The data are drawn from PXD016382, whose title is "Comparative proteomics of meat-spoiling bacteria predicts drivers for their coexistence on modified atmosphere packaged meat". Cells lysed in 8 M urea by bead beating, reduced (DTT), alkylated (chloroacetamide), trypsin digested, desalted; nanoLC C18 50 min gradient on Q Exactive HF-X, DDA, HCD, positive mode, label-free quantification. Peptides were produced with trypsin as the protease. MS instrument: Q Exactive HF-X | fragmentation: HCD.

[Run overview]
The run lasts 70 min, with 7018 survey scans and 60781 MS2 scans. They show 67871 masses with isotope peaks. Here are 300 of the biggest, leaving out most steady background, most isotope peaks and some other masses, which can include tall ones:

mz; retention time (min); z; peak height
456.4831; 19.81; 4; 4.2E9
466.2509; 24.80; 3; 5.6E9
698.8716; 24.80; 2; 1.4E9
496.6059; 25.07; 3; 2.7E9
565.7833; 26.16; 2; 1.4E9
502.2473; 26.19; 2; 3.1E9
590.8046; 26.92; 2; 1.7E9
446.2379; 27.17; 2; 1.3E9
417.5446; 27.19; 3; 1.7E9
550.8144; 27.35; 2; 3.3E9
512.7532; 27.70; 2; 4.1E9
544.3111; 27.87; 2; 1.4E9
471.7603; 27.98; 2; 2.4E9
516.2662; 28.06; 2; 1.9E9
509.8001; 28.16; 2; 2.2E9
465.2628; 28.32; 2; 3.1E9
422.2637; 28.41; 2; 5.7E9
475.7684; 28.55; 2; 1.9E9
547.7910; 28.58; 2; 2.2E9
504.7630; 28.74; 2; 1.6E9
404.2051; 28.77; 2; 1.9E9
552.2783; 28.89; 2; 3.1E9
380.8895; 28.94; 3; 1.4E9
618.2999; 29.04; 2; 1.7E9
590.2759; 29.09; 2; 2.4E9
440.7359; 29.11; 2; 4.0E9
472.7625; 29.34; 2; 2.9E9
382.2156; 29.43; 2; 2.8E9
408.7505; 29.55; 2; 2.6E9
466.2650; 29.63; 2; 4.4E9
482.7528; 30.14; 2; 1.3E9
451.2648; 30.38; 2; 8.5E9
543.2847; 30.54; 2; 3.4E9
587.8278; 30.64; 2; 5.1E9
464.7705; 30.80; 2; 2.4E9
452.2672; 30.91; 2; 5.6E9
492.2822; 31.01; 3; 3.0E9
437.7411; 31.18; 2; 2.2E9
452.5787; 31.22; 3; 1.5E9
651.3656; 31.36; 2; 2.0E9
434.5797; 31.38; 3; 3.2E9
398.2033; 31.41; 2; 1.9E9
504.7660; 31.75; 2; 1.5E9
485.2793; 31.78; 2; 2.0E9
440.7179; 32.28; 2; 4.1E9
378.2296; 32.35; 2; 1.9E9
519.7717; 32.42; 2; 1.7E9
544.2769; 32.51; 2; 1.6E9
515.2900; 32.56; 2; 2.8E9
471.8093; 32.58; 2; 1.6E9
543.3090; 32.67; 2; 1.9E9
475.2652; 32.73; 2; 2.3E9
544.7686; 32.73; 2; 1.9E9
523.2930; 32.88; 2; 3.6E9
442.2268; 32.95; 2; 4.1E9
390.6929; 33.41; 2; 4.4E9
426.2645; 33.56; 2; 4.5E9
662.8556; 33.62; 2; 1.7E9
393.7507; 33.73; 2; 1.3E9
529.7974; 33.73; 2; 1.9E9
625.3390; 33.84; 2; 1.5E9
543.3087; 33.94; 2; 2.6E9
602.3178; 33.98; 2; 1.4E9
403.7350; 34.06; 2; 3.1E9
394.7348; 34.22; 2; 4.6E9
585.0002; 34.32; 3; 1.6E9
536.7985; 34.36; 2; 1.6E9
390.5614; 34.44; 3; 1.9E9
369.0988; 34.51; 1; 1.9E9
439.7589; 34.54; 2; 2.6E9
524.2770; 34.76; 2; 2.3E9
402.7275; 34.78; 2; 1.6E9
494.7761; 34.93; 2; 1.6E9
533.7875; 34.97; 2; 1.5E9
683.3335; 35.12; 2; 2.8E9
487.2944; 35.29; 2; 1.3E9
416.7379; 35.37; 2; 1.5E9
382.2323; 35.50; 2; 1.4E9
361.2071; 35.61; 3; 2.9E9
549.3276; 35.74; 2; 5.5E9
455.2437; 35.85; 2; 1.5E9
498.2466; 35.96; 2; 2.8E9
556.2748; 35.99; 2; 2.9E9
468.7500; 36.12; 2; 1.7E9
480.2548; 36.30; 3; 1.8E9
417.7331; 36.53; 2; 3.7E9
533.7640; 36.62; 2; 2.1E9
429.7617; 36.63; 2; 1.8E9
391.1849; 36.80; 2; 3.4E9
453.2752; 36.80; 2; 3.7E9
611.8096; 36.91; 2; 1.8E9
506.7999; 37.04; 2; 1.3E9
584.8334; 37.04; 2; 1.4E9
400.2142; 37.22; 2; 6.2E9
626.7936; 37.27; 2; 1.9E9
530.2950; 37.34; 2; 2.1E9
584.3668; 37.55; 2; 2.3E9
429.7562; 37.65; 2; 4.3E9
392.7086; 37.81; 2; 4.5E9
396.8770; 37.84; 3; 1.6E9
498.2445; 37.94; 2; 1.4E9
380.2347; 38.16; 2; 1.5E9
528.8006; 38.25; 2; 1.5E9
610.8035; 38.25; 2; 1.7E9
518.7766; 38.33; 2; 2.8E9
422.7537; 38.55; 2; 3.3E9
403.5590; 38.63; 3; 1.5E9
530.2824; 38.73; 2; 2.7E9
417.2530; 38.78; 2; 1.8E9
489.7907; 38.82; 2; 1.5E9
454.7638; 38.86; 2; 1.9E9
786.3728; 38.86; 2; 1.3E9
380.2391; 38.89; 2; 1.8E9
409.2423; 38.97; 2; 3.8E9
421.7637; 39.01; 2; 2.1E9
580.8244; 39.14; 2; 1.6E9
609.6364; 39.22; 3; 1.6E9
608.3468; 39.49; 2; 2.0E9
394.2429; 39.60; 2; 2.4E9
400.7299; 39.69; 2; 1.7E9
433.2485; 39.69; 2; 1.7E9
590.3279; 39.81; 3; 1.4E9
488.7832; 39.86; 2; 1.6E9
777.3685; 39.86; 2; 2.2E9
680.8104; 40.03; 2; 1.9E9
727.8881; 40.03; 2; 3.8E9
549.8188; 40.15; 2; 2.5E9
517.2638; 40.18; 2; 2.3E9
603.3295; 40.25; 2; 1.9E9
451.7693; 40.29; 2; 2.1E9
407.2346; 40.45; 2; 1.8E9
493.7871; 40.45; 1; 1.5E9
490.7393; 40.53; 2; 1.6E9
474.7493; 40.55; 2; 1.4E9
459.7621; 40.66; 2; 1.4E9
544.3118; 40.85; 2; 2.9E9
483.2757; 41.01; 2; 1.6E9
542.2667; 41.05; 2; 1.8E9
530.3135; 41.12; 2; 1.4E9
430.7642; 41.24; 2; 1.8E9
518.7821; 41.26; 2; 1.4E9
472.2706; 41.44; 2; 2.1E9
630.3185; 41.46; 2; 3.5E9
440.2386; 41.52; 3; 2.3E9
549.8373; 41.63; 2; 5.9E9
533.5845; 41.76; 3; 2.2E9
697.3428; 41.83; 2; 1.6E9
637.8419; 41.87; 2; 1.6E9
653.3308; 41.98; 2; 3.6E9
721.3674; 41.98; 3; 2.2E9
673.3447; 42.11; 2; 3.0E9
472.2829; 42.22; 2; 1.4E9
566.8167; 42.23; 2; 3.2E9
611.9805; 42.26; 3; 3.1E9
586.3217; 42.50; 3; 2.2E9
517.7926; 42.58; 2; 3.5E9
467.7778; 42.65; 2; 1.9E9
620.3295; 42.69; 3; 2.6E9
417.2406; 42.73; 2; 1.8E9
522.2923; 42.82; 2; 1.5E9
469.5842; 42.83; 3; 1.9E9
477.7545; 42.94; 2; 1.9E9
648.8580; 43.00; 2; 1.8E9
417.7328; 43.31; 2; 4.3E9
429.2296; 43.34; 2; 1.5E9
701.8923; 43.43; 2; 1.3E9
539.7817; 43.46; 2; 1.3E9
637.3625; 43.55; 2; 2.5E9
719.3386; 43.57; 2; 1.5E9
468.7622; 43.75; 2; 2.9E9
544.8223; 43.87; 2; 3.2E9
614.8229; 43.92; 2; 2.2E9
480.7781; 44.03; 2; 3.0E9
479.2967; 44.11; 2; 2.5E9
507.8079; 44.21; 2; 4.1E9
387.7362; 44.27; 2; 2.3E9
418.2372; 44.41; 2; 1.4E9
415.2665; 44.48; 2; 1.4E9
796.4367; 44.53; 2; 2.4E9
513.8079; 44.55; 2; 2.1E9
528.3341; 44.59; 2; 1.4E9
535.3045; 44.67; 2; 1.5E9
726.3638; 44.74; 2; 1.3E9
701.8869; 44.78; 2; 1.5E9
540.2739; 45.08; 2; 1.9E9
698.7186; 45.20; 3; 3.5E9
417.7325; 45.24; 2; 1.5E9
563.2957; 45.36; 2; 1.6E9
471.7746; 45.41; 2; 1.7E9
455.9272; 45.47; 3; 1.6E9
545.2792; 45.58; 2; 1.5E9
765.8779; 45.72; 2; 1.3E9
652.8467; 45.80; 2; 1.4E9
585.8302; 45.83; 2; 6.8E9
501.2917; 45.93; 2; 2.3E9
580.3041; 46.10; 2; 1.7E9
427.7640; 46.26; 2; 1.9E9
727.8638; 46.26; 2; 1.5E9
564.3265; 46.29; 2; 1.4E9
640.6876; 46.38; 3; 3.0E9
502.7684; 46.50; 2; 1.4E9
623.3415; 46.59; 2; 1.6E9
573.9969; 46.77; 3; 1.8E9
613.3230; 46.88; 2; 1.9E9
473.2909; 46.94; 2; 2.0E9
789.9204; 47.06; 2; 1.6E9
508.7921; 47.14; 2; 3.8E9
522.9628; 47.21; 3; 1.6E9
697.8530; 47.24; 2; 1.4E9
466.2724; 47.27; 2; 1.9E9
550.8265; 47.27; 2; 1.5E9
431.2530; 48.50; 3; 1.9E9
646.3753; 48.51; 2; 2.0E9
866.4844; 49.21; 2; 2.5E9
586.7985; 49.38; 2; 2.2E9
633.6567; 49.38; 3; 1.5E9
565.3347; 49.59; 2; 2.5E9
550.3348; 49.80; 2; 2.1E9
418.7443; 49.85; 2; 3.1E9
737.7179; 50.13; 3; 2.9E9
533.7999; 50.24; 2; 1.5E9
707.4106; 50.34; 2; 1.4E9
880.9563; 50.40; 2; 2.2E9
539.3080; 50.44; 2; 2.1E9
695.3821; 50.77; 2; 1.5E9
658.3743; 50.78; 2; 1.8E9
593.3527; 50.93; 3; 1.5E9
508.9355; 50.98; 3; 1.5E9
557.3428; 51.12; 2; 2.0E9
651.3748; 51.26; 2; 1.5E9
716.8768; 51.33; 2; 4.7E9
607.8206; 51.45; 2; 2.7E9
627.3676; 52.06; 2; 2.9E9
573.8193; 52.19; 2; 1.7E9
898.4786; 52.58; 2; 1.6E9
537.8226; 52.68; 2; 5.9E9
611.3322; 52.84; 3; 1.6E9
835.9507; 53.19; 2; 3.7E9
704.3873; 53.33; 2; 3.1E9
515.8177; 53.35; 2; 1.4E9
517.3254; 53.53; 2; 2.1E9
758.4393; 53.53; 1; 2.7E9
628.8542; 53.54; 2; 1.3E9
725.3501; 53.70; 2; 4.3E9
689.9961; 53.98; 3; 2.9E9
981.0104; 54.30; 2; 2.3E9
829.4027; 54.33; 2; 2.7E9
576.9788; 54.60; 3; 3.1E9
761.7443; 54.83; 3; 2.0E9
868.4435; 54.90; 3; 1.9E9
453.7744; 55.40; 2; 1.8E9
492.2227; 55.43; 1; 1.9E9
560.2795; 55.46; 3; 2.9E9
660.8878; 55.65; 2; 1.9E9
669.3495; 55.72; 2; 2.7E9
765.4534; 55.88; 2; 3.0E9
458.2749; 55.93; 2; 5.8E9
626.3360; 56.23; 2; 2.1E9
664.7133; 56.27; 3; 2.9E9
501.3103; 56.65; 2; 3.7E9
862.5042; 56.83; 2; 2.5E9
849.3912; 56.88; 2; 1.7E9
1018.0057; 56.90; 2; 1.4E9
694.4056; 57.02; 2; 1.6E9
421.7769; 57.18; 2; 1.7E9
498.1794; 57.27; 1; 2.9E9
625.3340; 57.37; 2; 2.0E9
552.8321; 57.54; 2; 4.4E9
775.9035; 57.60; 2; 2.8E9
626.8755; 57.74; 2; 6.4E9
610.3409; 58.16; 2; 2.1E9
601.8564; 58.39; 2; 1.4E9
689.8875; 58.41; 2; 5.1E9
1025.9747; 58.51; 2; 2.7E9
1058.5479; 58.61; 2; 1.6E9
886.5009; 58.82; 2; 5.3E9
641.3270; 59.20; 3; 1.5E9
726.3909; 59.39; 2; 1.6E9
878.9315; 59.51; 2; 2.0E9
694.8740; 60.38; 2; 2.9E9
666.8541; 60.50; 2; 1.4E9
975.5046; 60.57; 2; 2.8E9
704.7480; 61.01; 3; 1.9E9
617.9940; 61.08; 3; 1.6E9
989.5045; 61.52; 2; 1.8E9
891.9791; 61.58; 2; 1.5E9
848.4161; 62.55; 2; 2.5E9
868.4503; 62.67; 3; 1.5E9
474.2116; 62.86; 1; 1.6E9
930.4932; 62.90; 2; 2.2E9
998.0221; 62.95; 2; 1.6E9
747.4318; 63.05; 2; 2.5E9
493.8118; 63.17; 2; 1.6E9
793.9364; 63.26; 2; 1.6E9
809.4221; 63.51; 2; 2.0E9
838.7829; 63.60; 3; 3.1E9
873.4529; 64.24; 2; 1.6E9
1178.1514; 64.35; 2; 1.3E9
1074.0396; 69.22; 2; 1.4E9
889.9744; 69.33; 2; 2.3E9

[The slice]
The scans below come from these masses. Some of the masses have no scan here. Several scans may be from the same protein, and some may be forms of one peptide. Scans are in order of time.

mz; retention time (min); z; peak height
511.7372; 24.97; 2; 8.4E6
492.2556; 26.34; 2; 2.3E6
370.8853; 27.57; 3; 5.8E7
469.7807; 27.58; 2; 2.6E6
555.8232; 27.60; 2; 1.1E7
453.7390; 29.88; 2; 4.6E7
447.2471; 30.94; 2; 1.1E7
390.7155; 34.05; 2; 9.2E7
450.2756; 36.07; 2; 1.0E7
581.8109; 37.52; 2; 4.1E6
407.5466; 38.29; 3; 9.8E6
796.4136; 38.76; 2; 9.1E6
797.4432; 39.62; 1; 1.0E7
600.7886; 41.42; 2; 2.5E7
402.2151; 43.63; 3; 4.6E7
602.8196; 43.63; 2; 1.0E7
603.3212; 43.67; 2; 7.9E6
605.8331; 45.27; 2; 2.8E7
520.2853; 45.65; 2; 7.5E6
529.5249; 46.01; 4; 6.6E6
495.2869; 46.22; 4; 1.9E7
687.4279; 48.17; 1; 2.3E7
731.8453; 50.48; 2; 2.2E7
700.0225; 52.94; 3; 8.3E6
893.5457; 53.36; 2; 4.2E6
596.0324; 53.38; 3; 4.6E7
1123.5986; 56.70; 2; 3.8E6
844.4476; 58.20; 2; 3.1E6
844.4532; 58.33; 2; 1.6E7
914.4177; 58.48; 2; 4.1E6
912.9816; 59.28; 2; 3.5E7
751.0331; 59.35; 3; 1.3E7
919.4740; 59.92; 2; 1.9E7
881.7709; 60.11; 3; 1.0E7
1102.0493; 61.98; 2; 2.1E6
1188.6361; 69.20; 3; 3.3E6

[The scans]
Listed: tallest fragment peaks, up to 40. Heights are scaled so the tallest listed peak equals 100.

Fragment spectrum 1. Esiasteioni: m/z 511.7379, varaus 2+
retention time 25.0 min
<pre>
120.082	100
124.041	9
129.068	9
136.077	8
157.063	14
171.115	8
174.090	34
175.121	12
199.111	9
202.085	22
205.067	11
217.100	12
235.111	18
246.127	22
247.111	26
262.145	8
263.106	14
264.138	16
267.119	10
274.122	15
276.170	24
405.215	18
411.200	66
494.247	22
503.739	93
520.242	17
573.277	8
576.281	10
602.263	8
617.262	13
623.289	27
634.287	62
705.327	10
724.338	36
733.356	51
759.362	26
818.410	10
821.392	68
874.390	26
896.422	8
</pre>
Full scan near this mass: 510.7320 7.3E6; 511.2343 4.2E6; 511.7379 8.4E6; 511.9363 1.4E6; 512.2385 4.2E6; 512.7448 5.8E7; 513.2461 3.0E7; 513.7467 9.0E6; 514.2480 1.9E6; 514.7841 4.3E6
Annotated peaks: y_1 (175.121), y_4 (494.247), y_5 (623.289), y_6 (724.338), y_7 (821.392), y_7^2 (411.200), b_2 (202.085), a_2 (174.090)
Ranking:
1) NSPTEMTSR [firm]
Protein: MFS transporter (KII88_00945, A0AB35FWY6)

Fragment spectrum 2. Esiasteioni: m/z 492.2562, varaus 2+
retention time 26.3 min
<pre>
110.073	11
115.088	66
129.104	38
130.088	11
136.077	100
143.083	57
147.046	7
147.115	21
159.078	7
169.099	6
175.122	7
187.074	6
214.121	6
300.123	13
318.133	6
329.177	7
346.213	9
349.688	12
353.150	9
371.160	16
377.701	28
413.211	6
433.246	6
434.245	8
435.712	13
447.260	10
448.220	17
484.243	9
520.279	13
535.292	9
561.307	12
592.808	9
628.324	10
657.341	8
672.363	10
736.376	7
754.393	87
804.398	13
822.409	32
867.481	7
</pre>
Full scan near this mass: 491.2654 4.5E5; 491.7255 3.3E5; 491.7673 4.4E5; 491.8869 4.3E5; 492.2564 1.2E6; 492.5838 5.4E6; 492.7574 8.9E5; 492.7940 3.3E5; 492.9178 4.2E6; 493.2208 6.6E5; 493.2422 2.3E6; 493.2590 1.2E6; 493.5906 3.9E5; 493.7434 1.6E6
Annotated peaks: y_1 (175.122), y_4 (448.220), y_5 (561.307), y_6^2 (349.688), y_8^2 (435.712), imm. H (110.073)
Ranking:
1) IGDHLGTDR [good]
Protein: MFS transporter (KII88_00945, A0AB35FWY6)

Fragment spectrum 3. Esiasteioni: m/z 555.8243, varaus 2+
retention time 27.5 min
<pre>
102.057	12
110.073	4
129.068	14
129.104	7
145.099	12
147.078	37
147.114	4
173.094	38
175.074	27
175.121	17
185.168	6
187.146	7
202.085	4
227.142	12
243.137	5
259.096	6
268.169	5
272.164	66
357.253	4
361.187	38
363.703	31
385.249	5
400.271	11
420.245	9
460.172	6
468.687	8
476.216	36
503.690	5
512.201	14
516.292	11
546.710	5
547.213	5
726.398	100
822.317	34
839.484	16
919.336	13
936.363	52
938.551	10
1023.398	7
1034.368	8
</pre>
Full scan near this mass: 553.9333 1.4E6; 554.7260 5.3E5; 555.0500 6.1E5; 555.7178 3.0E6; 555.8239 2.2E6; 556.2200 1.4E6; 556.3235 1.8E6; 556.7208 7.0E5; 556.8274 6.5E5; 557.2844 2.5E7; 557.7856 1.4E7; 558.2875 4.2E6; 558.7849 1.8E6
Annotated peaks: y_1 (175.121), y_3 (400.271), y_6 (726.398), y_6^2 (363.703), y_7 (839.484), y_7^2 (420.245), y_8 (938.551), b_2 (173.094), b_3 (272.164), b_4 (385.249), a_2 (145.099), a_4 (357.253)
Ranking:
1) TAVIPNDKPR [firm]
Protein: Endopeptidase (KIJ07_01310, A0ABS7V128)

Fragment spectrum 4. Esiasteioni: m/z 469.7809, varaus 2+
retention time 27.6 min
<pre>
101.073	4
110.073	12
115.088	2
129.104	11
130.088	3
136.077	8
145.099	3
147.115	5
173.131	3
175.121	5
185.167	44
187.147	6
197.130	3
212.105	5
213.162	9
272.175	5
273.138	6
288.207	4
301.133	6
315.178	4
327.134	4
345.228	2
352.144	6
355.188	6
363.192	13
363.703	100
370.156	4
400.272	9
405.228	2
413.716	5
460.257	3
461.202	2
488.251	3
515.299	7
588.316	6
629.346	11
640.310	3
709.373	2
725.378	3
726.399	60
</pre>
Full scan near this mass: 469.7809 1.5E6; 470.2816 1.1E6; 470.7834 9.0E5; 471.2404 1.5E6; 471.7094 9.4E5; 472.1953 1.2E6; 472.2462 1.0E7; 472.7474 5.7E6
Against scan 3, the neutral mass is about 172.09 Da lighter. The two peak together, so the shorter may have broken off the longer in the ion source. Recurring here: that scan's y_1, y_3, y_6 and y_6^2. Shifted by that mass: that scan's b_4 to 213.162 (b_2 here).
Annotated peaks: y_1 (175.121), y_2 (272.175), y_3 (400.272), y_4 (515.299), y_5 (629.346), y_5^2 (315.178), y_6 (726.399), y_6^2 (363.703), b_2 (213.162), y_6-NH3 (709.373), y_6-NH3^2 (355.188), a_2 (185.167), internal PN (212.105), internal PND (327.134)
Ranking:
1) VIPNDKPR [firm]
Protein: Endopeptidase (KIJ07_01310, A0ABS7V128)

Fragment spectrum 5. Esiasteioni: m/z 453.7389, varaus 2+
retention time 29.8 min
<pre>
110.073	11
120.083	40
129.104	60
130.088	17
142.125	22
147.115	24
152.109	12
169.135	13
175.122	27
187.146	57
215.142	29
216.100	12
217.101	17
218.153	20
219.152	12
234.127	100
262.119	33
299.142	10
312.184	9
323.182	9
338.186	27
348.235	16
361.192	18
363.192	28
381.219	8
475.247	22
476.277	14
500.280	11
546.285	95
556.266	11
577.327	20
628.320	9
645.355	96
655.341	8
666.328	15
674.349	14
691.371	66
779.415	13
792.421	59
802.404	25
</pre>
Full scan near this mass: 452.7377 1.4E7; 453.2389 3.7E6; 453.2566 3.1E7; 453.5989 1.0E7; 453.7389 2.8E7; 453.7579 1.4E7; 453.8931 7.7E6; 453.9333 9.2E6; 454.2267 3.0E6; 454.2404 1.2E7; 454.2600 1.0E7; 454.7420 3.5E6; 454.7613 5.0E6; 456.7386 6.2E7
Annotated peaks: y_1 (175.122), y_2 (312.184), y_3 (475.247), y_4 (546.285), y_5 (645.355), y_5^2 (323.182), y_6 (792.421), b_2 (262.119), b_3 (361.192), y_5-NH3 (628.320), a_2 (234.127), imm. H (110.073), imm. F (120.083)
Ranking:
1) NFVAYHR [firm]
Protein: Endopeptidase (KIJ07_01310, A0ABS7V128)

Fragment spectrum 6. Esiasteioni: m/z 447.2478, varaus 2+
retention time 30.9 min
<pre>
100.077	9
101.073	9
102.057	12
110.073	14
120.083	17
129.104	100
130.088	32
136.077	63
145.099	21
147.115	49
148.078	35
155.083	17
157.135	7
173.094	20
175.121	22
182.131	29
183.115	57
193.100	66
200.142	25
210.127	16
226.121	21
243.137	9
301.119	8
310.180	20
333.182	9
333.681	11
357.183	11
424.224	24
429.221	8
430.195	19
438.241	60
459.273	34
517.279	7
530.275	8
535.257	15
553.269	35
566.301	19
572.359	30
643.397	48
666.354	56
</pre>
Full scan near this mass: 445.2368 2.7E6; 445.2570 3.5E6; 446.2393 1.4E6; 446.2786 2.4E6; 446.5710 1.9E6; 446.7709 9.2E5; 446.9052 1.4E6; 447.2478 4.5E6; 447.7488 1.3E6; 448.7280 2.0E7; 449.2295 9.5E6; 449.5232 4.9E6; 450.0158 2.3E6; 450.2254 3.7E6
Annotated peaks: y_1 (147.115), y_2 (310.180), y_3 (424.224), y_4 (553.269), y_5 (666.354), y_5^2 (333.681), y_1-H2O (129.104), y_1-NH3 (130.088), y_4-H2O (535.257), b_2-H2O (210.127), b_5-H2O (566.301), a_2 (200.142), prec-H2O^2 (438.241), internal IEN (357.183), imm. Q (101.073), imm. E (102.057), imm. Y (136.077)
Ranking:
1) VQIENYK [good]
2) QVIENYK [speculative]
Two adjacent residues could be the other way round.
Protein: Uncharacterized protein (MX635_11025, A0AAW8RGZ9, Carnobacterium divergens)

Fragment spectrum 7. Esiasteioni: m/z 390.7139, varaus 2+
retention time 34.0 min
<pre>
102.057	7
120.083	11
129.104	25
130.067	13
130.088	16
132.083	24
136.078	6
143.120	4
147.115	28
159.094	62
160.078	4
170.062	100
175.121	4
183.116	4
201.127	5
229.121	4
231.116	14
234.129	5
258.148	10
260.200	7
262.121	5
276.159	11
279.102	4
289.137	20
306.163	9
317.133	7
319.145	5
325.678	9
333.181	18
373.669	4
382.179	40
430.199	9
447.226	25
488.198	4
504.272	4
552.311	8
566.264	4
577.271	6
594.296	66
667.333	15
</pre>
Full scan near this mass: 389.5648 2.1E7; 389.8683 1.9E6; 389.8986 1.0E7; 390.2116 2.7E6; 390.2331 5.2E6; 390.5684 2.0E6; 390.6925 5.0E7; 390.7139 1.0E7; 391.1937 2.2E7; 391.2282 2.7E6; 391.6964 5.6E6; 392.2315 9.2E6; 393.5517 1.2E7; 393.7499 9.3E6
Annotated peaks: nothing assigned
Ranking: not identified

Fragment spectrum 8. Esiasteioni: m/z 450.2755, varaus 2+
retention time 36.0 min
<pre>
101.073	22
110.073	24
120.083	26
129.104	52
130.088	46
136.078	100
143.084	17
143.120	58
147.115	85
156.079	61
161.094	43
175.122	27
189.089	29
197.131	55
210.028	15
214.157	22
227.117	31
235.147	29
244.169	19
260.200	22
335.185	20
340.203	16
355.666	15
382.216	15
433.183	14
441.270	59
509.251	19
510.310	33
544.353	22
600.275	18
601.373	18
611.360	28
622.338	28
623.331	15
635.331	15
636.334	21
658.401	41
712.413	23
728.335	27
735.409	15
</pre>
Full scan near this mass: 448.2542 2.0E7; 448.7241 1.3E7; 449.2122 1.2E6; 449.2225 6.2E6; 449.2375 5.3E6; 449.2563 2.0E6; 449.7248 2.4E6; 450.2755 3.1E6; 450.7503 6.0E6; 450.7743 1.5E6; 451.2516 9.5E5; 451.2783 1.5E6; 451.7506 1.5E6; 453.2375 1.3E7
Annotated peaks: y_1 (147.115), y_2 (260.200), y_4^2 (244.169), y_5 (544.353), y_6 (658.401), y_1-H2O (129.104), y_1-NH3 (130.088), b_5-H2O (509.251), b_6-H2O (622.338), a_1 (101.073), a_2 (214.157), prec-H2O^2 (441.270)
Ranking:
1) QLNGNIIK [firm]
Protein: Phosphate-binding protein (KII88_03245, A0AB35FYB1)

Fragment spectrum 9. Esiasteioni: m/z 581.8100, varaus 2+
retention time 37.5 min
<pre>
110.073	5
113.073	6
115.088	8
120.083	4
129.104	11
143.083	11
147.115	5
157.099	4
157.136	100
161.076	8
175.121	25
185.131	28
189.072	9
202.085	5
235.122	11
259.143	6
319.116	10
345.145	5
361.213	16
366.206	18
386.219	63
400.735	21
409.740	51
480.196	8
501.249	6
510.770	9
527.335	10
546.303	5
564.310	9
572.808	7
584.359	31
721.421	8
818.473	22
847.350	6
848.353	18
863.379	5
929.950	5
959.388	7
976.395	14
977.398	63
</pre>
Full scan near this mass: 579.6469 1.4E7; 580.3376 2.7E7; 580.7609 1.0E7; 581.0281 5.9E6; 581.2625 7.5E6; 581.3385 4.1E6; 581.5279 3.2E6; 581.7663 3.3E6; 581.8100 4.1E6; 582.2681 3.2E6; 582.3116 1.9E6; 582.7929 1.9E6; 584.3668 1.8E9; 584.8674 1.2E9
Annotated peaks: y_1 (175.121), y_5 (527.335), y_6 (584.359), y_7 (721.421), y_7^2 (361.213), y_8 (818.473), y_8^2 (409.740), y_10^2 (510.770), b_2 (143.083), b_4 (345.145), a_2 (115.088), prec-H2O^2 (572.808), imm. H (110.073)
Ranking:
1) AASDPHGPAALR [firm]
Protein: Endopeptidase (KIJ07_01310, A0ABS7V128)

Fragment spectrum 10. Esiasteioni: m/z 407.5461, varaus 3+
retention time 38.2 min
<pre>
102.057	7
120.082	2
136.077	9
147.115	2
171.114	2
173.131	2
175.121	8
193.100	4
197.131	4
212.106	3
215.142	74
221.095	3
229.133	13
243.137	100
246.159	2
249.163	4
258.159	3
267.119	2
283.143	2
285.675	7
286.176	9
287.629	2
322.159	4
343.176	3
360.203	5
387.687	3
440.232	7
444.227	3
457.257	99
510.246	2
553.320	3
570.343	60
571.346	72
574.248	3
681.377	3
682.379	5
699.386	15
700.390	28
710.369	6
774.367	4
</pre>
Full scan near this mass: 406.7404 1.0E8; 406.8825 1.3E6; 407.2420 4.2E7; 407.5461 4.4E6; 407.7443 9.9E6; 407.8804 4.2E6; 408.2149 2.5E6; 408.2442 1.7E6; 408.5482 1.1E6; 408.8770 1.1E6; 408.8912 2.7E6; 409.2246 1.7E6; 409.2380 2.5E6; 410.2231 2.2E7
Annotated peaks: y_1 (175.121), y_2 (322.159), y_4 (574.248), y_4^2 (287.629), y_6 (774.367), y_6^2 (387.687), y_7^2 (444.227), b_2 (171.114), y_2-CH4SO (258.159), y_4-CH4SO (510.246), y_6-CH4SO (710.369), imm. Y (136.077)
Ranking:
1) LGYISIHDM[Oxidation]R [good]
Protein: Phosphate-binding protein (KII88_03245, A0AB35FYB1)
Probably co-isolated: LELPNAR, charge 2, m/z 406.74; its peaks: b_2 (243.137), y_2 (246.159), y_3 (360.203), y_4 (457.257), y_5 (570.343), y_6 (699.386)

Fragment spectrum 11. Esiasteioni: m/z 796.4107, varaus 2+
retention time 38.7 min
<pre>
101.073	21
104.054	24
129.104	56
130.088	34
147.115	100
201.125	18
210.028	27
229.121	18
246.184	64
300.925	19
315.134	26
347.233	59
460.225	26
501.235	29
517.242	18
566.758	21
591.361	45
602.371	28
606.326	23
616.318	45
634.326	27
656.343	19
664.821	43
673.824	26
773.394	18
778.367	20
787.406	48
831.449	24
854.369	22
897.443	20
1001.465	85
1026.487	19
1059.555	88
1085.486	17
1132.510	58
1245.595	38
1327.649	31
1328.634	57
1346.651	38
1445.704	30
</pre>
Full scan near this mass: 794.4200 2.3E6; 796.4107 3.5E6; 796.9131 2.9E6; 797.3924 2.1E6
Annotated peaks: y_1 (147.115), y_2 (246.184), y_3 (347.233), y_5 (591.361), b_5 (656.343), b_8 (1001.465), b_8^2 (501.235), b_9 (1132.510), b_9^2 (566.758), b_10 (1245.595), b_11 (1346.651), b_11^2 (673.824), b_12 (1445.704), y_1-H2O (129.104), y_1-NH3 (130.088), b_11-H2O (1328.634), b_11-H2O^2 (664.821), prec-H2O^2 (787.406), internal TV (201.125), imm. Q (101.073), imm. M (104.054)
Ranking:
1) IRQEETEDMLTVK [firm]
Protein: RepB family plasmid replication initiator protein (KIJ07_04655, A0ABS7V2X4)

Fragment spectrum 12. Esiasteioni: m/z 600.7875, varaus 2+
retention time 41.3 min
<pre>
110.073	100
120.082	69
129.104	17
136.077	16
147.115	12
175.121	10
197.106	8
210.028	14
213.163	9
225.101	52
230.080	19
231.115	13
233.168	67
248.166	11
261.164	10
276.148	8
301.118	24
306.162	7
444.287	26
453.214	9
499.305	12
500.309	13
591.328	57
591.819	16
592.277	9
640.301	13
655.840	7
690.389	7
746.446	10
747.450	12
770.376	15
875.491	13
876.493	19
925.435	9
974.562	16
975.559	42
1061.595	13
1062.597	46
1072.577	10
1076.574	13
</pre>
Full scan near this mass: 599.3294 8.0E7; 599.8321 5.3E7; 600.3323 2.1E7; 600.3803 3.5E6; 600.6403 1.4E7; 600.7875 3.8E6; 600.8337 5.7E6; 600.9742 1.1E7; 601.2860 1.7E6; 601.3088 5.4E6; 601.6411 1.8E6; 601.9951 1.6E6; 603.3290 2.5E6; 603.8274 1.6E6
Annotated peaks: y_1 (147.115), y_6 (640.301), y_9 (925.435), y_1-H2O (129.104), prec-NH3^2 (592.277), imm. F (120.082), imm. Y (136.077)
Ranking:
1) QFDGLDSYGAK [good]
Protein: Endopeptidase (KIJ07_01310, A0ABS7V128)

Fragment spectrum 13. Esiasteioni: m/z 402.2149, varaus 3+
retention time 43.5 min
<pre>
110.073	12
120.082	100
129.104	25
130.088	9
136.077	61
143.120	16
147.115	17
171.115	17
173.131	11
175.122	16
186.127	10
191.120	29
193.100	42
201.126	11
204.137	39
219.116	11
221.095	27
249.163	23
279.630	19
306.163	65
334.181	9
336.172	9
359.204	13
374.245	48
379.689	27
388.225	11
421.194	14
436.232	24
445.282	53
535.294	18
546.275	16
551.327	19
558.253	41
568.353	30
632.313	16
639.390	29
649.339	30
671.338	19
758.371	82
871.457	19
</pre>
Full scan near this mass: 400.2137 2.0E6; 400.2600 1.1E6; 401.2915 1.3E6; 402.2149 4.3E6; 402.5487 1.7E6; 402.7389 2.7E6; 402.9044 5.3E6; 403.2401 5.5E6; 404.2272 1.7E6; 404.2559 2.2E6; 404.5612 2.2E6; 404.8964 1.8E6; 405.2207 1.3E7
Against scan 10, this peptide measures about 15.99 Da lighter. The peaks in common include scan 10's b_2 and y_1. Moved by the same mass, divided by the ion's charge: scan 10's y_2 to 306.163, y_4 to 558.253, y_4^2 to 279.630, y_6 to 758.371, y_6^2 to 379.689.
Annotated peaks: y_1 (175.122), y_2 (306.163), y_3 (421.194), y_4 (558.253), y_4^2 (279.630), y_5 (671.338), y_5^2 (336.172), y_6 (758.371), y_6^2 (379.689), y_7 (871.457), y_7^2 (436.232), y_9^2 (546.275), b_2 (171.115), b_3 (334.181), a_2 (143.120), internal IS-CO (173.131), internal GY-CO (193.100), internal IS (201.126), internal GY (221.095), imm. H (110.073), imm. Y (136.077)
Ranking:
1) LGYISIHDMR [firm]
Protein: Phosphate-binding protein (KII88_03245, A0AB35FYB1)
Probably co-isolated: KTTGFNIAGLGK, charge 3, m/z 402.90; its peaks: y_1 (147.115), y_2 (204.137), y_4 (374.245), b_4 (388.225), y_5 (445.282), b_5 (535.294), b_6 (649.339)

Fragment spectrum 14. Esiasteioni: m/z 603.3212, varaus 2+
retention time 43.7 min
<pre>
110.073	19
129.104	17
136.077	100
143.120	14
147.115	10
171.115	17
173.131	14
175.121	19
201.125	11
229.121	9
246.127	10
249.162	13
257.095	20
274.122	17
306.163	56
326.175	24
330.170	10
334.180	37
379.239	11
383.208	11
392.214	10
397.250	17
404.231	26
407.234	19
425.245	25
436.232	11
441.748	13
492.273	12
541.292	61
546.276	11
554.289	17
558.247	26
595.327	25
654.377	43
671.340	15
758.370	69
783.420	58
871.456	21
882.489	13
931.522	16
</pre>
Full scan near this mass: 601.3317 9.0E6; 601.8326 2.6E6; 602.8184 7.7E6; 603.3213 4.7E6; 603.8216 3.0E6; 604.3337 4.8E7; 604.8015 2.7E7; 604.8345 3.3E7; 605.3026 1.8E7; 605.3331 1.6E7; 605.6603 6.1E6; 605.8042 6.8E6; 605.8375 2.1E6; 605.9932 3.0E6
Annotated peaks: y_1 (175.121), y_2 (306.163), y_4 (558.247), y_5 (671.340), y_6 (758.370), y_7 (871.456), y_7^2 (436.232), y_9^2 (546.276), b_2 (171.115), b_3 (334.180), a_2 (143.120), internal IS-CO (173.131), internal IS (201.125), imm. H (110.073), imm. Y (136.077)
Ranking:
1) LGYISIHDMR with an M+1 precursor [firm]
Protein: Phosphate-binding protein (KII88_03245, A0AB35FYB1)

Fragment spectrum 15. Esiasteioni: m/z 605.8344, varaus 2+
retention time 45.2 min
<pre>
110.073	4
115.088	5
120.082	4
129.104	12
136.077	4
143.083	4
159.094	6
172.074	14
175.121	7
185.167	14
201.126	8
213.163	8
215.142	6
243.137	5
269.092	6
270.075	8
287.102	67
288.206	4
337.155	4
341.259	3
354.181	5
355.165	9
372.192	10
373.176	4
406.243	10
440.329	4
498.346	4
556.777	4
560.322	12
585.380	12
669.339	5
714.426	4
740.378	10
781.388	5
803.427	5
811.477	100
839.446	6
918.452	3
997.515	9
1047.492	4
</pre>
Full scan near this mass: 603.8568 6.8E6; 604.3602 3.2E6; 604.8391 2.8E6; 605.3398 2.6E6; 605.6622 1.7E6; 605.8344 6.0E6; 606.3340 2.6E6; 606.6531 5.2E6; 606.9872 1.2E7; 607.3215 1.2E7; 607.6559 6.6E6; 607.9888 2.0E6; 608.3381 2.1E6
Annotated peaks: y_1 (175.121), y_2 (288.206), y_4 (498.346), y_5 (585.380), y_6 (714.426), y_7 (811.477), y_7^2 (406.243), b_2 (172.074), b_3 (287.102), b_3-H2O (269.092), b_3-NH3 (270.075)
Ranking:
1) GNDIPESPILR [firm]
Protein: Endopeptidase (KIJ07_01310, A0ABS7V128)

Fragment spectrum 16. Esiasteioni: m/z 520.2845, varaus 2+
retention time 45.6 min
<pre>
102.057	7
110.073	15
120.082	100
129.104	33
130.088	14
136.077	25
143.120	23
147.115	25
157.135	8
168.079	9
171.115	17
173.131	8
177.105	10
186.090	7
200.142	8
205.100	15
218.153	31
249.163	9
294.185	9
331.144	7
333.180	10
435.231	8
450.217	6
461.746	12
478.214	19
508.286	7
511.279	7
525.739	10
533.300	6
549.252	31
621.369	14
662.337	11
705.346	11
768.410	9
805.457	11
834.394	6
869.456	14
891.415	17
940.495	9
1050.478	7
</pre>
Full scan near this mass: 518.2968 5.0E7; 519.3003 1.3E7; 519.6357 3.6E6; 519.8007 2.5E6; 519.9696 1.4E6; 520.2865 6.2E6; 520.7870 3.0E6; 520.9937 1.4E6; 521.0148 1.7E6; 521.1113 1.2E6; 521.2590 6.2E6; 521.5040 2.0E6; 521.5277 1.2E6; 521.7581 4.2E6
Annotated peaks: y_1 (147.115), y_2 (294.185), y_4 (508.286), y_5 (621.369), y_6 (768.410), y_7 (869.456), y_7^2 (435.231), y_8 (940.495), b_2 (171.115), y_1-H2O (129.104), y_1-NH3 (130.088), y_7-CH4SO (805.457), y_8-H2O^2 (461.746), a_2 (143.120), prec-H2O^2 (511.279), imm. F (120.082)
Ranking:
1) VATM[Oxidation]IDVFK [firm]
Protein: Endopeptidase (KIJ07_01310, A0ABS7V128)

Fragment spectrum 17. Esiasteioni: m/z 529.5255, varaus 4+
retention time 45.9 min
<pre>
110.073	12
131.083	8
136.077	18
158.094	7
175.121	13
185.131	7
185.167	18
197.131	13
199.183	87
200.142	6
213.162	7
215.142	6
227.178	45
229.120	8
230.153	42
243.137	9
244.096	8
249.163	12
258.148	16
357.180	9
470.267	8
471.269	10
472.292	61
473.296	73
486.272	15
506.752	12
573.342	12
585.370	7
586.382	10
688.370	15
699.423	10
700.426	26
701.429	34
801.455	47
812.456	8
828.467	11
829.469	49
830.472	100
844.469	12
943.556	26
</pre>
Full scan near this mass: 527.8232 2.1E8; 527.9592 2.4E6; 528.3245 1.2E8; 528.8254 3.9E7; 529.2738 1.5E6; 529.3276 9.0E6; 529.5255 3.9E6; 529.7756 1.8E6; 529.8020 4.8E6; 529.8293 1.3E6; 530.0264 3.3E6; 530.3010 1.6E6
Annotated peaks: y_1 (175.121), y_4 (486.272), y_1-NH3 (158.094), imm. H (110.073)
Ranking:
1) QIEIAHTWAQWHQPVDR [tentative]
Protein: a variant or close relative of Endopeptidase (KIJ07_01310, A0ABS7V128), if the peptide is right

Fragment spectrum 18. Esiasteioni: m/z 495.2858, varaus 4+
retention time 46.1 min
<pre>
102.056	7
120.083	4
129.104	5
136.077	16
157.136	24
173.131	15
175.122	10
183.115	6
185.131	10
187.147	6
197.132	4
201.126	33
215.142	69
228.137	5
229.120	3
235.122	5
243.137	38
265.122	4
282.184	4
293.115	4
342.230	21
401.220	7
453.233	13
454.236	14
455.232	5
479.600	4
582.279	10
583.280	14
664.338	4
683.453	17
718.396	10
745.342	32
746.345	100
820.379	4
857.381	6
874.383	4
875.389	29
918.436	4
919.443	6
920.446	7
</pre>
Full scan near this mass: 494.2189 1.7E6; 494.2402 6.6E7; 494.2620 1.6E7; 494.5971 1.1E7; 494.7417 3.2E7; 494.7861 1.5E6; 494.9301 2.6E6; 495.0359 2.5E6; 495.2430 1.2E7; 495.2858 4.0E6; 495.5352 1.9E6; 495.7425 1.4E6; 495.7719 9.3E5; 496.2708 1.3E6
Annotated peaks: nothing assigned
Ranking: no reliable match

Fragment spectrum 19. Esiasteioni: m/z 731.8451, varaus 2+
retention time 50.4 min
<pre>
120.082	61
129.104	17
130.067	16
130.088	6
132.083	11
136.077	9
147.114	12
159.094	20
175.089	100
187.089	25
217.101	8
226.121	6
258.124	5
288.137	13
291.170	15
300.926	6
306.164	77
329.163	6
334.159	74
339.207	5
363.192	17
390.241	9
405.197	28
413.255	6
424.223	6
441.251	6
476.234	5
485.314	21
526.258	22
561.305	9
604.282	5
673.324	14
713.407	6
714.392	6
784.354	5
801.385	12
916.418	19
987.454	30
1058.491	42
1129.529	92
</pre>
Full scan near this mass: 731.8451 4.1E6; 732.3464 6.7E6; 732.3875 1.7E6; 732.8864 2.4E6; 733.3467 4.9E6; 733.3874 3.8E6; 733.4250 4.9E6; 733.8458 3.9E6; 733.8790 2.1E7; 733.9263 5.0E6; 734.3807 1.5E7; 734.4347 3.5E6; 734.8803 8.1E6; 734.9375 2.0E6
Annotated peaks: y_1 (147.114), y_3 (363.192), y_4 (526.258), y_5 (673.324), y_6 (801.385), y_7 (916.418), y_8 (987.454), y_9 (1058.491), y_10 (1129.529), b_2 (334.159), b_3 (405.197), b_4 (476.234), y_1-H2O (129.104), y_1-NH3 (130.088), y_6-NH3 (784.354), a_2 (306.164), internal WA (258.124), internal WAA (329.163), imm. F (120.082), imm. Y (136.077), imm. W (159.094)
Ranking:
1) FWAAADQFYSEK [firm]
Protein: Endopeptidase (KIJ07_01310, A0ABS7V128)

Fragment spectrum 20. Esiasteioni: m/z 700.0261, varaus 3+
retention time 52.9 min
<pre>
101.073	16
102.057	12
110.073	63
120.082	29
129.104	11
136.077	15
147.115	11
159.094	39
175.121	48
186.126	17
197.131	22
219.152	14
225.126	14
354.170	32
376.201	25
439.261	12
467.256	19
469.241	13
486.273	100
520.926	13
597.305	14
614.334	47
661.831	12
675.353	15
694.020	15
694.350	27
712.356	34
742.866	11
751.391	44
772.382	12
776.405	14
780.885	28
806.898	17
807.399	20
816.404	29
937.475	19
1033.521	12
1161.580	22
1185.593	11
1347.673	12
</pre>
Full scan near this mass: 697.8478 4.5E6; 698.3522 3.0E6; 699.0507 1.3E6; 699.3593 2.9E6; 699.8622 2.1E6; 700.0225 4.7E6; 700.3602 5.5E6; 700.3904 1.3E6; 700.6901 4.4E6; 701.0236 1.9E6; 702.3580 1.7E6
Annotated peaks: y_1 (175.121), y_4 (486.273), y_5 (614.334), y_6 (751.391), y_6^2 (376.201), y_7 (937.475), y_7^2 (469.241), y_10^2 (661.831), y_11^2 (712.356), y_12^2 (780.885), y_13^2 (816.404), b_2 (225.126), b_3 (354.170), b_4 (467.256), b_6 (675.353), b_7 (776.405), b_9 (1033.521), b_10 (1161.580), b_11 (1347.673), b_12^2 (742.866), b_13^2 (806.898), y_5-NH3 (597.305), y_13-H2O^2 (807.399), a_2 (197.131), a_4 (439.261), prec-H2O^3 (694.020), prec-NH3^3 (694.350), imm. Q (101.073), imm. E (102.057), imm. H (110.073), imm. W (159.094)
Ranking:
1) [Gln->pyro-Glu]-QIEIAHTWAQWHQPVDR [firm]
Protein: a variant or close relative of Endopeptidase (KIJ07_01310, A0ABS7V128)

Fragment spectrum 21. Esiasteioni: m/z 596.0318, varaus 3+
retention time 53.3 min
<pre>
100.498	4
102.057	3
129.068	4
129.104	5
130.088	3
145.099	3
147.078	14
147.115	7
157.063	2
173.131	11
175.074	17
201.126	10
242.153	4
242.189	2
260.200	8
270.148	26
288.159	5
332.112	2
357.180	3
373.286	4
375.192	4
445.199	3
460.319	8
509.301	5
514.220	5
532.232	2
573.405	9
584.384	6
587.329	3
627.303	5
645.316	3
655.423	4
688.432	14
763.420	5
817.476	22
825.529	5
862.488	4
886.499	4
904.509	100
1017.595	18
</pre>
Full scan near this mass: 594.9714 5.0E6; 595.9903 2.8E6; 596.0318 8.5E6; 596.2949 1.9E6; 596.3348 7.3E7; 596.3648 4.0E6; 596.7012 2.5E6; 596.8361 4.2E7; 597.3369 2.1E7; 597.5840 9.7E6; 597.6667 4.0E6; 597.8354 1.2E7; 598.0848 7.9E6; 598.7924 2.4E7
Annotated peaks: y_1 (147.115), y_5 (584.384), y_6 (655.423), y_8 (825.529), b_7 (763.420), b_8 (862.488), y_1-H2O (129.104), y_1-NH3 (130.088)
Ranking:
1) LVDHQVAVVGIAPLLNK [good]
Protein: Phosphate-binding protein (KII88_03245, A0AB35FYB1)

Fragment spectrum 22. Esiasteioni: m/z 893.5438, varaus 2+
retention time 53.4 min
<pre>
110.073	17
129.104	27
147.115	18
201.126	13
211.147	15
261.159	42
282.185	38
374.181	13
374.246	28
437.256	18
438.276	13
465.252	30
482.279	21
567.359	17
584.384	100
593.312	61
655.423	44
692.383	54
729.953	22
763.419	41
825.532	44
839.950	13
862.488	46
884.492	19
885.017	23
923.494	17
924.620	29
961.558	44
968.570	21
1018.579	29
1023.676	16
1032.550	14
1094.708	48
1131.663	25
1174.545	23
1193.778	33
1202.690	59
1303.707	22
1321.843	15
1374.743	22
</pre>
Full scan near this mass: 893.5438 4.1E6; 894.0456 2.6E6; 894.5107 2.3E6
Same neutral mass as scan 21, at another charge and at about the same time. Shared peaks include that scan's b_7, b_8, y_1, y_5, y_6 and y_8.
Annotated peaks: y_1 (147.115), y_2 (261.159), y_3 (374.246), y_5 (584.384), y_6 (655.423), y_8 (825.532), y_10 (1023.676), y_11 (1094.708), y_12 (1193.778), y_13 (1321.843), y_14^2 (729.953), b_4 (465.252), b_5 (593.312), b_6 (692.383), b_7 (763.419), b_8 (862.488), b_9 (961.558), b_10 (1018.579), b_11 (1131.663), y_1-H2O (129.104), y_5-NH3 (567.359), a_4 (437.256), internal PL (211.147), internal IAP (282.185), internal PLLN (438.276), imm. H (110.073)
Ranking:
1) LVDHQVAVVGIAPLLNK [firm]
Protein: Phosphate-binding protein (KII88_03245, A0AB35FYB1)

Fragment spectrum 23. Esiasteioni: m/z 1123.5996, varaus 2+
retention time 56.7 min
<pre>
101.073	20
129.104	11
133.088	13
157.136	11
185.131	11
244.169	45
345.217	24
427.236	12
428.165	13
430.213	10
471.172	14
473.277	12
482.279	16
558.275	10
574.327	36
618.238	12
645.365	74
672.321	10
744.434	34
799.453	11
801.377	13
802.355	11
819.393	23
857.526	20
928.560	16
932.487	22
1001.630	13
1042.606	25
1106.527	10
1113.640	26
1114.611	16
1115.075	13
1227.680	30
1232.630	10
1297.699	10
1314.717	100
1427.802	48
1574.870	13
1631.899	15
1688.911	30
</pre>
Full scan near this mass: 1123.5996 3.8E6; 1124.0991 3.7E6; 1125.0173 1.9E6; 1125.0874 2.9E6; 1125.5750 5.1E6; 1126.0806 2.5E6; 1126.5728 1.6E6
Annotated peaks: y_2 (244.169), y_3 (345.217), y_4 (473.277), y_5 (574.327), y_6 (645.365), y_7 (744.434), y_8 (857.526), y_9 (928.560), y_10 (1042.606), y_11 (1113.640), y_12 (1227.680), y_13 (1314.717), y_14 (1427.802), y_15 (1574.870), y_16 (1631.899), y_17 (1688.911), b_2 (185.131), b_5 (427.236), b_6 (558.275), b_8 (672.321), b_9 (819.393), y_1-H2O (129.104), y_13-NH3 (1297.699), b_9-H2O (801.377), a_2 (157.136), prec-NH3^2 (1115.075), imm. Q (101.073)
Ranking:
1) ALQGGMGGFISNANALVATQTPK [firm]
Protein: MFS transporter (KII88_00945, A0AB35FWY6)

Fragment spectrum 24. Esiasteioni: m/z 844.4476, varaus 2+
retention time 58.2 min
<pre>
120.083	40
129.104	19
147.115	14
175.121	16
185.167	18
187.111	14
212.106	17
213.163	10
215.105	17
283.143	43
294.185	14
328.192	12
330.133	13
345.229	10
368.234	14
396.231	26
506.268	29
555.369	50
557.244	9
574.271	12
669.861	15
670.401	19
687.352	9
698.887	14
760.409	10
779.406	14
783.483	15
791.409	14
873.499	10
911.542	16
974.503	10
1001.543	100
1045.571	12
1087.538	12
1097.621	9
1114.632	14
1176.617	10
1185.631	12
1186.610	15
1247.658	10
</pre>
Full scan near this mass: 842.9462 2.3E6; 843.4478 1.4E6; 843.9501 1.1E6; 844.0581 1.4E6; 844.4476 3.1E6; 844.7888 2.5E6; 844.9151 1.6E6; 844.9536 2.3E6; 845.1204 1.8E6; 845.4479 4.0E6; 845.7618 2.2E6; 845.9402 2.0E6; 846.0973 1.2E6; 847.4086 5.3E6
Annotated peaks: y_1 (147.115), y_2 (294.185), y_4 (506.268), y_7 (791.409), y_9 (1001.543), y_10 (1114.632), y_13^2 (698.887), b_6 (574.271), b_7 (687.352), y_1-H2O (129.104), b_6-NH3 (557.244), internal PNA (283.143), internal PNAL (396.231), imm. F (120.083)
Ranking:
1) SGFPNALPLGVEPDFK [firm]
Protein: Endopeptidase (KIJ07_01310, A0ABS7V128)
Probably co-isolated: DVDIAMTALSEAGIQR, charge 2, m/z 845.44; its peaks: y_1 (175.121), b_2 (215.105), b_3 (330.133), y_7 (760.409), y_11 (1176.617), y_12 (1247.658)

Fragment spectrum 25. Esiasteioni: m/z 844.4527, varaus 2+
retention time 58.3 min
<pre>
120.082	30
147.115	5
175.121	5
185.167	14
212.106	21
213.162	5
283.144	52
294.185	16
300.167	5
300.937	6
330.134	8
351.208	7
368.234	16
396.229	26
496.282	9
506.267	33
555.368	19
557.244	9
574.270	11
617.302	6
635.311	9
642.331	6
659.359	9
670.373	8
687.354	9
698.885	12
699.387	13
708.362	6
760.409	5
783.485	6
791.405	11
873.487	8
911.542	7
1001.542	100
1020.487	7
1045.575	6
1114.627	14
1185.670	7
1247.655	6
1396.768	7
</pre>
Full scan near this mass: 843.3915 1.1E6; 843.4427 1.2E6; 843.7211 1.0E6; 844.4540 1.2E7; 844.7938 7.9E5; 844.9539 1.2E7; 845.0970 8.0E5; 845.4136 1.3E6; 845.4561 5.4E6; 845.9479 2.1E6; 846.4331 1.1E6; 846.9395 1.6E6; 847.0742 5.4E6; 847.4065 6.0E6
Same precursor as scan 24 and at about the same time. The peaks in common include that scan's b_7, y_1, y_2, y_4, y_7, y_9, y_10 and y_13^2.
Annotated peaks: y_1 (147.115), y_2 (294.185), y_4 (506.267), y_5 (635.311), y_7 (791.405), y_9 (1001.542), y_10 (1114.627), y_11 (1185.670), y_13 (1396.768), y_13^2 (698.885), b_6 (574.270), b_7 (687.354), y_5-H2O (617.302), b_6-NH3 (557.244), a_7 (659.359), internal PN (212.106), internal PNA (283.144), internal PNAL (396.229), internal PLGVE (496.282), imm. F (120.082), y_13^2 M+1 (699.387)
Ranking:
1) SGFPNALPLGVEPDFK [firm]
Protein: Endopeptidase (KIJ07_01310, A0ABS7V128)
Probably co-isolated: DVDIAMTALSEAGIQR, charge 2, m/z 845.44; its peaks: y_1 (175.121), b_3 (330.134), y_7 (760.409), y_8 (873.487), y_10 (1045.575), y_12 (1247.655)

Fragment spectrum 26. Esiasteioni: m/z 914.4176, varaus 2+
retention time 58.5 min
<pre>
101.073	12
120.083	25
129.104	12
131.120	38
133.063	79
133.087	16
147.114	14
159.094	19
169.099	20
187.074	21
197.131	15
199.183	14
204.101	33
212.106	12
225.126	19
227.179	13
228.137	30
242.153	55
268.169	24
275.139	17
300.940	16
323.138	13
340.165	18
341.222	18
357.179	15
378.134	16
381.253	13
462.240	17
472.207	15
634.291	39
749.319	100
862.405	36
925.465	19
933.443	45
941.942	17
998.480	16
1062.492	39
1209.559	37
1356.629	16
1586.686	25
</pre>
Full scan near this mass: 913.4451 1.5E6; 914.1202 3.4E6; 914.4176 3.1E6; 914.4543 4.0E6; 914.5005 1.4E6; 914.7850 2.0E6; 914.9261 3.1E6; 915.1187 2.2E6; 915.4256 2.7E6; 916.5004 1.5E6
Annotated peaks: y_1 (147.114), y_3 (462.240), y_5 (634.291), y_6 (749.319), y_7 (862.405), y_8 (933.443), y_9 (1062.492), y_10 (1209.559), y_11 (1356.629), y_13 (1586.686), b_2 (242.153), b_3 (357.179), b_4 (472.207), y_1-H2O (129.104), b_2-NH3 (225.126), internal DDF (378.134), imm. Q (101.073), imm. F (120.083), imm. W (159.094)
Ranking:
1) LQDDFFEAIN[Deamidated]GDWEK [firm]
Protein: Endopeptidase (KIJ07_01310, A0ABS7V128)

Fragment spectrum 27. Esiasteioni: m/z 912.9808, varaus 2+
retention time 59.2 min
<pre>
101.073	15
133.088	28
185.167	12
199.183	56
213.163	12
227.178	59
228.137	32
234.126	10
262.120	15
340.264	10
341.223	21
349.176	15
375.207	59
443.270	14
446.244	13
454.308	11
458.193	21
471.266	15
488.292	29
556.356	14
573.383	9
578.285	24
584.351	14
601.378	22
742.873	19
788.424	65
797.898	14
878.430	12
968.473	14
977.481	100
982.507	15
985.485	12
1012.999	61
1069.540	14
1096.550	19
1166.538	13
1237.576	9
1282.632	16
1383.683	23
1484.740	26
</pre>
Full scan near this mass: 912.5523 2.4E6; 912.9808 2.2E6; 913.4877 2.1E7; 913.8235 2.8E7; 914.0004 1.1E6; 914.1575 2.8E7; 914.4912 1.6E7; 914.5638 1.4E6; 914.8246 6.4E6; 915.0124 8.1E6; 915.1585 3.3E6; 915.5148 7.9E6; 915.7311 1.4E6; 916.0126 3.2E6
Annotated peaks: y_8 (985.485), y_13 (1484.740), y_13^2 (742.873), b_2 (213.163), b_3 (341.223), y_14-H2O^2 (797.898), a_2 (185.167), imm. Q (101.073)
Ranking:
1) IVQPGMTLFDTATQFR [tentative]
Protein: Endopeptidase (KIJ07_01310, A0ABS7V128), if the peptide is right

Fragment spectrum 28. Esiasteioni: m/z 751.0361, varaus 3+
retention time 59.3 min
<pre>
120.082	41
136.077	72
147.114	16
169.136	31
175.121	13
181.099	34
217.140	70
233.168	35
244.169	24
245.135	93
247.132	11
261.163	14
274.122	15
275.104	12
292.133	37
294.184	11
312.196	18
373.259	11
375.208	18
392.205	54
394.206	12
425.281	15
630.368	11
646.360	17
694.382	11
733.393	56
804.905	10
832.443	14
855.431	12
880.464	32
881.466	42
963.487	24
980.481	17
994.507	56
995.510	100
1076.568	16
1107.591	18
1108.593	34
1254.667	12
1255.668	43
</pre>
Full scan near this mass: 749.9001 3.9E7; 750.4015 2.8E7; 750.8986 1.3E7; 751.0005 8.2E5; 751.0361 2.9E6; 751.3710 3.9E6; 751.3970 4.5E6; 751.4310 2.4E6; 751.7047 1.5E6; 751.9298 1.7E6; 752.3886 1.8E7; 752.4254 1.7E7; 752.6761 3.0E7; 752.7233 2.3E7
Annotated peaks: y_1 (147.114), y_14^2 (804.905), y_15^2 (855.431), y_17^2 (980.481), b_2 (292.133), b_2-H2O (274.122), b_2-NH3 (275.104), imm. F (120.082), imm. Y (136.077)
Ranking:
1) YQSYTSFSDFASHIVELEK [tentative]
Protein: Endopeptidase (KIJ07_01310, A0ABS7V128), if the peptide is right
Probably co-isolated: IPTIIMMAGLQGAGK, charge 2, m/z 750.93; its peaks: b_3 (312.196), b_4 (425.281), y_7 (630.368), y_9 (832.443), y_10 (963.487), y_11 (1076.568)

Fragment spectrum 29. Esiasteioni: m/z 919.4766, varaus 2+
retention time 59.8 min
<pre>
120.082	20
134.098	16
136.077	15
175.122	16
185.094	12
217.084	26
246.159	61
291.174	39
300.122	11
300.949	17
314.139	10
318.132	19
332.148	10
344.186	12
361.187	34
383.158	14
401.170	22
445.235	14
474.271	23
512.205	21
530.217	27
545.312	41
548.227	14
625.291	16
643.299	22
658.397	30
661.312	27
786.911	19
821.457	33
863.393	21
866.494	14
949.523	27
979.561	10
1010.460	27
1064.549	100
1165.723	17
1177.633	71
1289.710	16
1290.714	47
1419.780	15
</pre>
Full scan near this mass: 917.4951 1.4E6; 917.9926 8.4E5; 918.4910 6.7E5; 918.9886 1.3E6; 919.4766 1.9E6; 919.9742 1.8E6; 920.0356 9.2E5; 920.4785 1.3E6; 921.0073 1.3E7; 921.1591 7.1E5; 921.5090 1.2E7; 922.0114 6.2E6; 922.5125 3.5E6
Annotated peaks: y_1 (175.122), y_2 (246.159), y_3 (361.187), y_4 (474.271), y_5 (545.312), y_6 (658.397), y_7 (821.457), y_8 (949.523), y_9 (1064.549), y_10 (1177.633), y_11 (1290.714), b_2 (217.084), b_3 (318.132), b_5 (548.227), b_6 (661.312), b_3-H2O (300.122), b_4-H2O (401.170), b_5-H2O (530.217), b_6-H2O (643.299), internal ETT-H2O (314.139), internal ETT (332.148), internal TEL (344.186), internal TTEL (445.235), imm. Y (136.077)
Ranking:
1) SETTELIDQYLALDAR [firm]
Protein: Endopeptidase (KIJ07_01310, A0ABS7V128)

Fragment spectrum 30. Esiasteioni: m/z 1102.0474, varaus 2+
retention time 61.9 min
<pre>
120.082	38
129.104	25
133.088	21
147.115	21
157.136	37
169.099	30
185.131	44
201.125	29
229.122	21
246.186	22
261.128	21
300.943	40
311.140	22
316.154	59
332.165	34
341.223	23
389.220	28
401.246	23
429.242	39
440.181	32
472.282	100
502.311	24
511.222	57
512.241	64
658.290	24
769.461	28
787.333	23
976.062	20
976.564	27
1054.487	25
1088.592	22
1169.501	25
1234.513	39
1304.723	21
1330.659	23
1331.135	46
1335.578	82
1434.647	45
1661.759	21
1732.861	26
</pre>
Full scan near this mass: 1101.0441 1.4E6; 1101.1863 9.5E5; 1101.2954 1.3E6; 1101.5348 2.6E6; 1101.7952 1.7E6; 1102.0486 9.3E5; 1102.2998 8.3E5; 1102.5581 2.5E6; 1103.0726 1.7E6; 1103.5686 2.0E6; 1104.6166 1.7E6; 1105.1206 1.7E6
Annotated peaks: nothing assigned
Ranking: no reliable match

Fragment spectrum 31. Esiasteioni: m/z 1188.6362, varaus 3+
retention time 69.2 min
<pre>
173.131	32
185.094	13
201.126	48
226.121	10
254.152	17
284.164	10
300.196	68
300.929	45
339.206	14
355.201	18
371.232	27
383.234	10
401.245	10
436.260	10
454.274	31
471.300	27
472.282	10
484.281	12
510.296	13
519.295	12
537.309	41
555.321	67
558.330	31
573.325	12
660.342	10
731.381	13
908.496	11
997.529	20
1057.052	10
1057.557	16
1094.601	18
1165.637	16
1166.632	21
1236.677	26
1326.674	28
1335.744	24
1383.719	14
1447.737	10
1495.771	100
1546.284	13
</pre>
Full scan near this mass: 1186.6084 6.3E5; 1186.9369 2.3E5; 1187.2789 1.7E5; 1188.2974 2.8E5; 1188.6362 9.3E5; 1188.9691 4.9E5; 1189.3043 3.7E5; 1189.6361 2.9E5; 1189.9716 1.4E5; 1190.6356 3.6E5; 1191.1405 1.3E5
Annotated peaks: y_4 (471.300), y_5 (558.330), y_8 (908.496), y_10 (1094.601), y_11 (1165.637), y_12 (1236.677), y_13 (1335.744), y_20^2 (1057.052), y_25^2 (1326.674), y_29^2 (1495.771), y_30^2 (1546.284), b_2 (201.126), b_3 (300.196), b_4 (371.232), b_5 (472.282), b_6 (573.325), b_5-H2O (454.274), b_6-H2O (555.321), a_2 (173.131), internal SP (185.094), internal PGA (226.121), internal VSP (284.164), internal PGAI (339.206), y_20^2 M+1 (1057.557), y_11 M+1 (1166.632)
Ranking:
1) SIVATTPGAISYAAFGYIDDTIVAASVNHVSPLNK with an M+1 precursor [good]
Protein: Phosphate-binding protein (KII88_03245, A0AB35FYB1)

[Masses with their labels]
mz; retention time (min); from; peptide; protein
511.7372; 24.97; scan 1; NSPTEMTSR; MFS transporter (A0AB35FWY6)
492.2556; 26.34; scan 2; IGDHLGTDR; MFS transporter (A0AB35FWY6)
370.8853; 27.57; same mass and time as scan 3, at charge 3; TAVIPNDKPR; Endopeptidase (A0ABS7V128)
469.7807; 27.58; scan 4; VIPNDKPR; Endopeptidase (A0ABS7V128)
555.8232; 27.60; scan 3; TAVIPNDKPR; Endopeptidase (A0ABS7V128)
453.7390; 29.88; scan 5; NFVAYHR; Endopeptidase (A0ABS7V128)
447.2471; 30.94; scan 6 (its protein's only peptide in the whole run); VQIENYK; Uncharacterized protein (A0AAW8RGZ9) (rests on one peptide)
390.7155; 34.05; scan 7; unlabelled; -
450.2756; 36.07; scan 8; QLNGNIIK; Phosphate-binding protein (A0AB35FYB1)
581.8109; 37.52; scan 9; AASDPHGPAALR; Endopeptidase (A0ABS7V128)
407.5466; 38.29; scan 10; LGYISIHDM[Oxidation]R; Phosphate-binding protein (A0AB35FYB1)
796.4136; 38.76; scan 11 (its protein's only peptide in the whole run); IRQEETEDMLTVK; RepB family plasmid replication initiator protein (A0ABS7V2X4) (rests on one peptide)
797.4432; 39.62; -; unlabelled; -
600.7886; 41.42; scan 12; QFDGLDSYGAK; Endopeptidase (A0ABS7V128)
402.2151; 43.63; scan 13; LGYISIHDMR; Phosphate-binding protein (A0AB35FYB1)
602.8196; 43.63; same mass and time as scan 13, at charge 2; LGYISIHDMR; Phosphate-binding protein (A0AB35FYB1)
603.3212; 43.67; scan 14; LGYISIHDMR with an M+1 precursor; Phosphate-binding protein (A0AB35FYB1)
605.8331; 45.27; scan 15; GNDIPESPILR; Endopeptidase (A0ABS7V128)
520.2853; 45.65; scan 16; VATM[Oxidation]IDVFK; Endopeptidase (A0ABS7V128)
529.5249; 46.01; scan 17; QIEIAHTWAQWHQPVDR (uncertain); a variant or close relative of Endopeptidase (A0ABS7V128), if the peptide is right
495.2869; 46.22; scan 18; unlabelled; -
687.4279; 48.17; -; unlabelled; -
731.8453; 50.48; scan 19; FWAAADQFYSEK; Endopeptidase (A0ABS7V128)
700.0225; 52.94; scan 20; [Gln->pyro-Glu]-QIEIAHTWAQWHQPVDR; a variant or close relative of Endopeptidase (A0ABS7V128)
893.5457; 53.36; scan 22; LVDHQVAVVGIAPLLNK; Phosphate-binding protein (A0AB35FYB1)
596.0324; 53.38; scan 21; LVDHQVAVVGIAPLLNK; Phosphate-binding protein (A0AB35FYB1)
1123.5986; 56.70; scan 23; ALQGGMGGFISNANALVATQTPK; MFS transporter (A0AB35FWY6)
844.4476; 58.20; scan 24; SGFPNALPLGVEPDFK; Endopeptidase (A0ABS7V128)
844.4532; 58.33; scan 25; SGFPNALPLGVEPDFK; Endopeptidase (A0ABS7V128)
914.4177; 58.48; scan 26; LQDDFFEAIN[Deamidated]GDWEK; Endopeptidase (A0ABS7V128)
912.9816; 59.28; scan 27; IVQPGMTLFDTATQFR (uncertain); Endopeptidase (A0ABS7V128), if the peptide is right
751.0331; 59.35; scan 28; YQSYTSFSDFASHIVELEK (uncertain); Endopeptidase (A0ABS7V128), if the peptide is right
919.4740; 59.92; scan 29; SETTELIDQYLALDAR; Endopeptidase (A0ABS7V128)
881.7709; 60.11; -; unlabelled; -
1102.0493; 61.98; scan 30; unlabelled; -
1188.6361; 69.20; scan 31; SIVATTPGAISYAAFGYIDDTIVAASVNHVSPLNK with an M+1 precursor; Phosphate-binding protein (A0AB35FYB1)

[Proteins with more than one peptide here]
- Scans 1, 2 and 23: 3 peptides of MFS transporter (KII88_00945, A0AB35FWY6). These scans cover residues 119-141, 286-294 and 344-352 of its 411 residues.
- Scans 3, 4, 5, 9, 12, 15, 16, 19, 20, 24, 25, 26 and 29: 12 peptides of Endopeptidase (KIJ07_01310, A0ABS7V128) or of its close relatives. Scans 17, 27 and 28 may belong here too.
- Scans 8, 10, 13, 14, 21, 22 and 31: 4 peptides of Phosphate-binding protein (KII88_03245, A0AB35FYB1). These scans cover residues 105-121, 193-227, 272-281 and 285-292 of its 293 residues.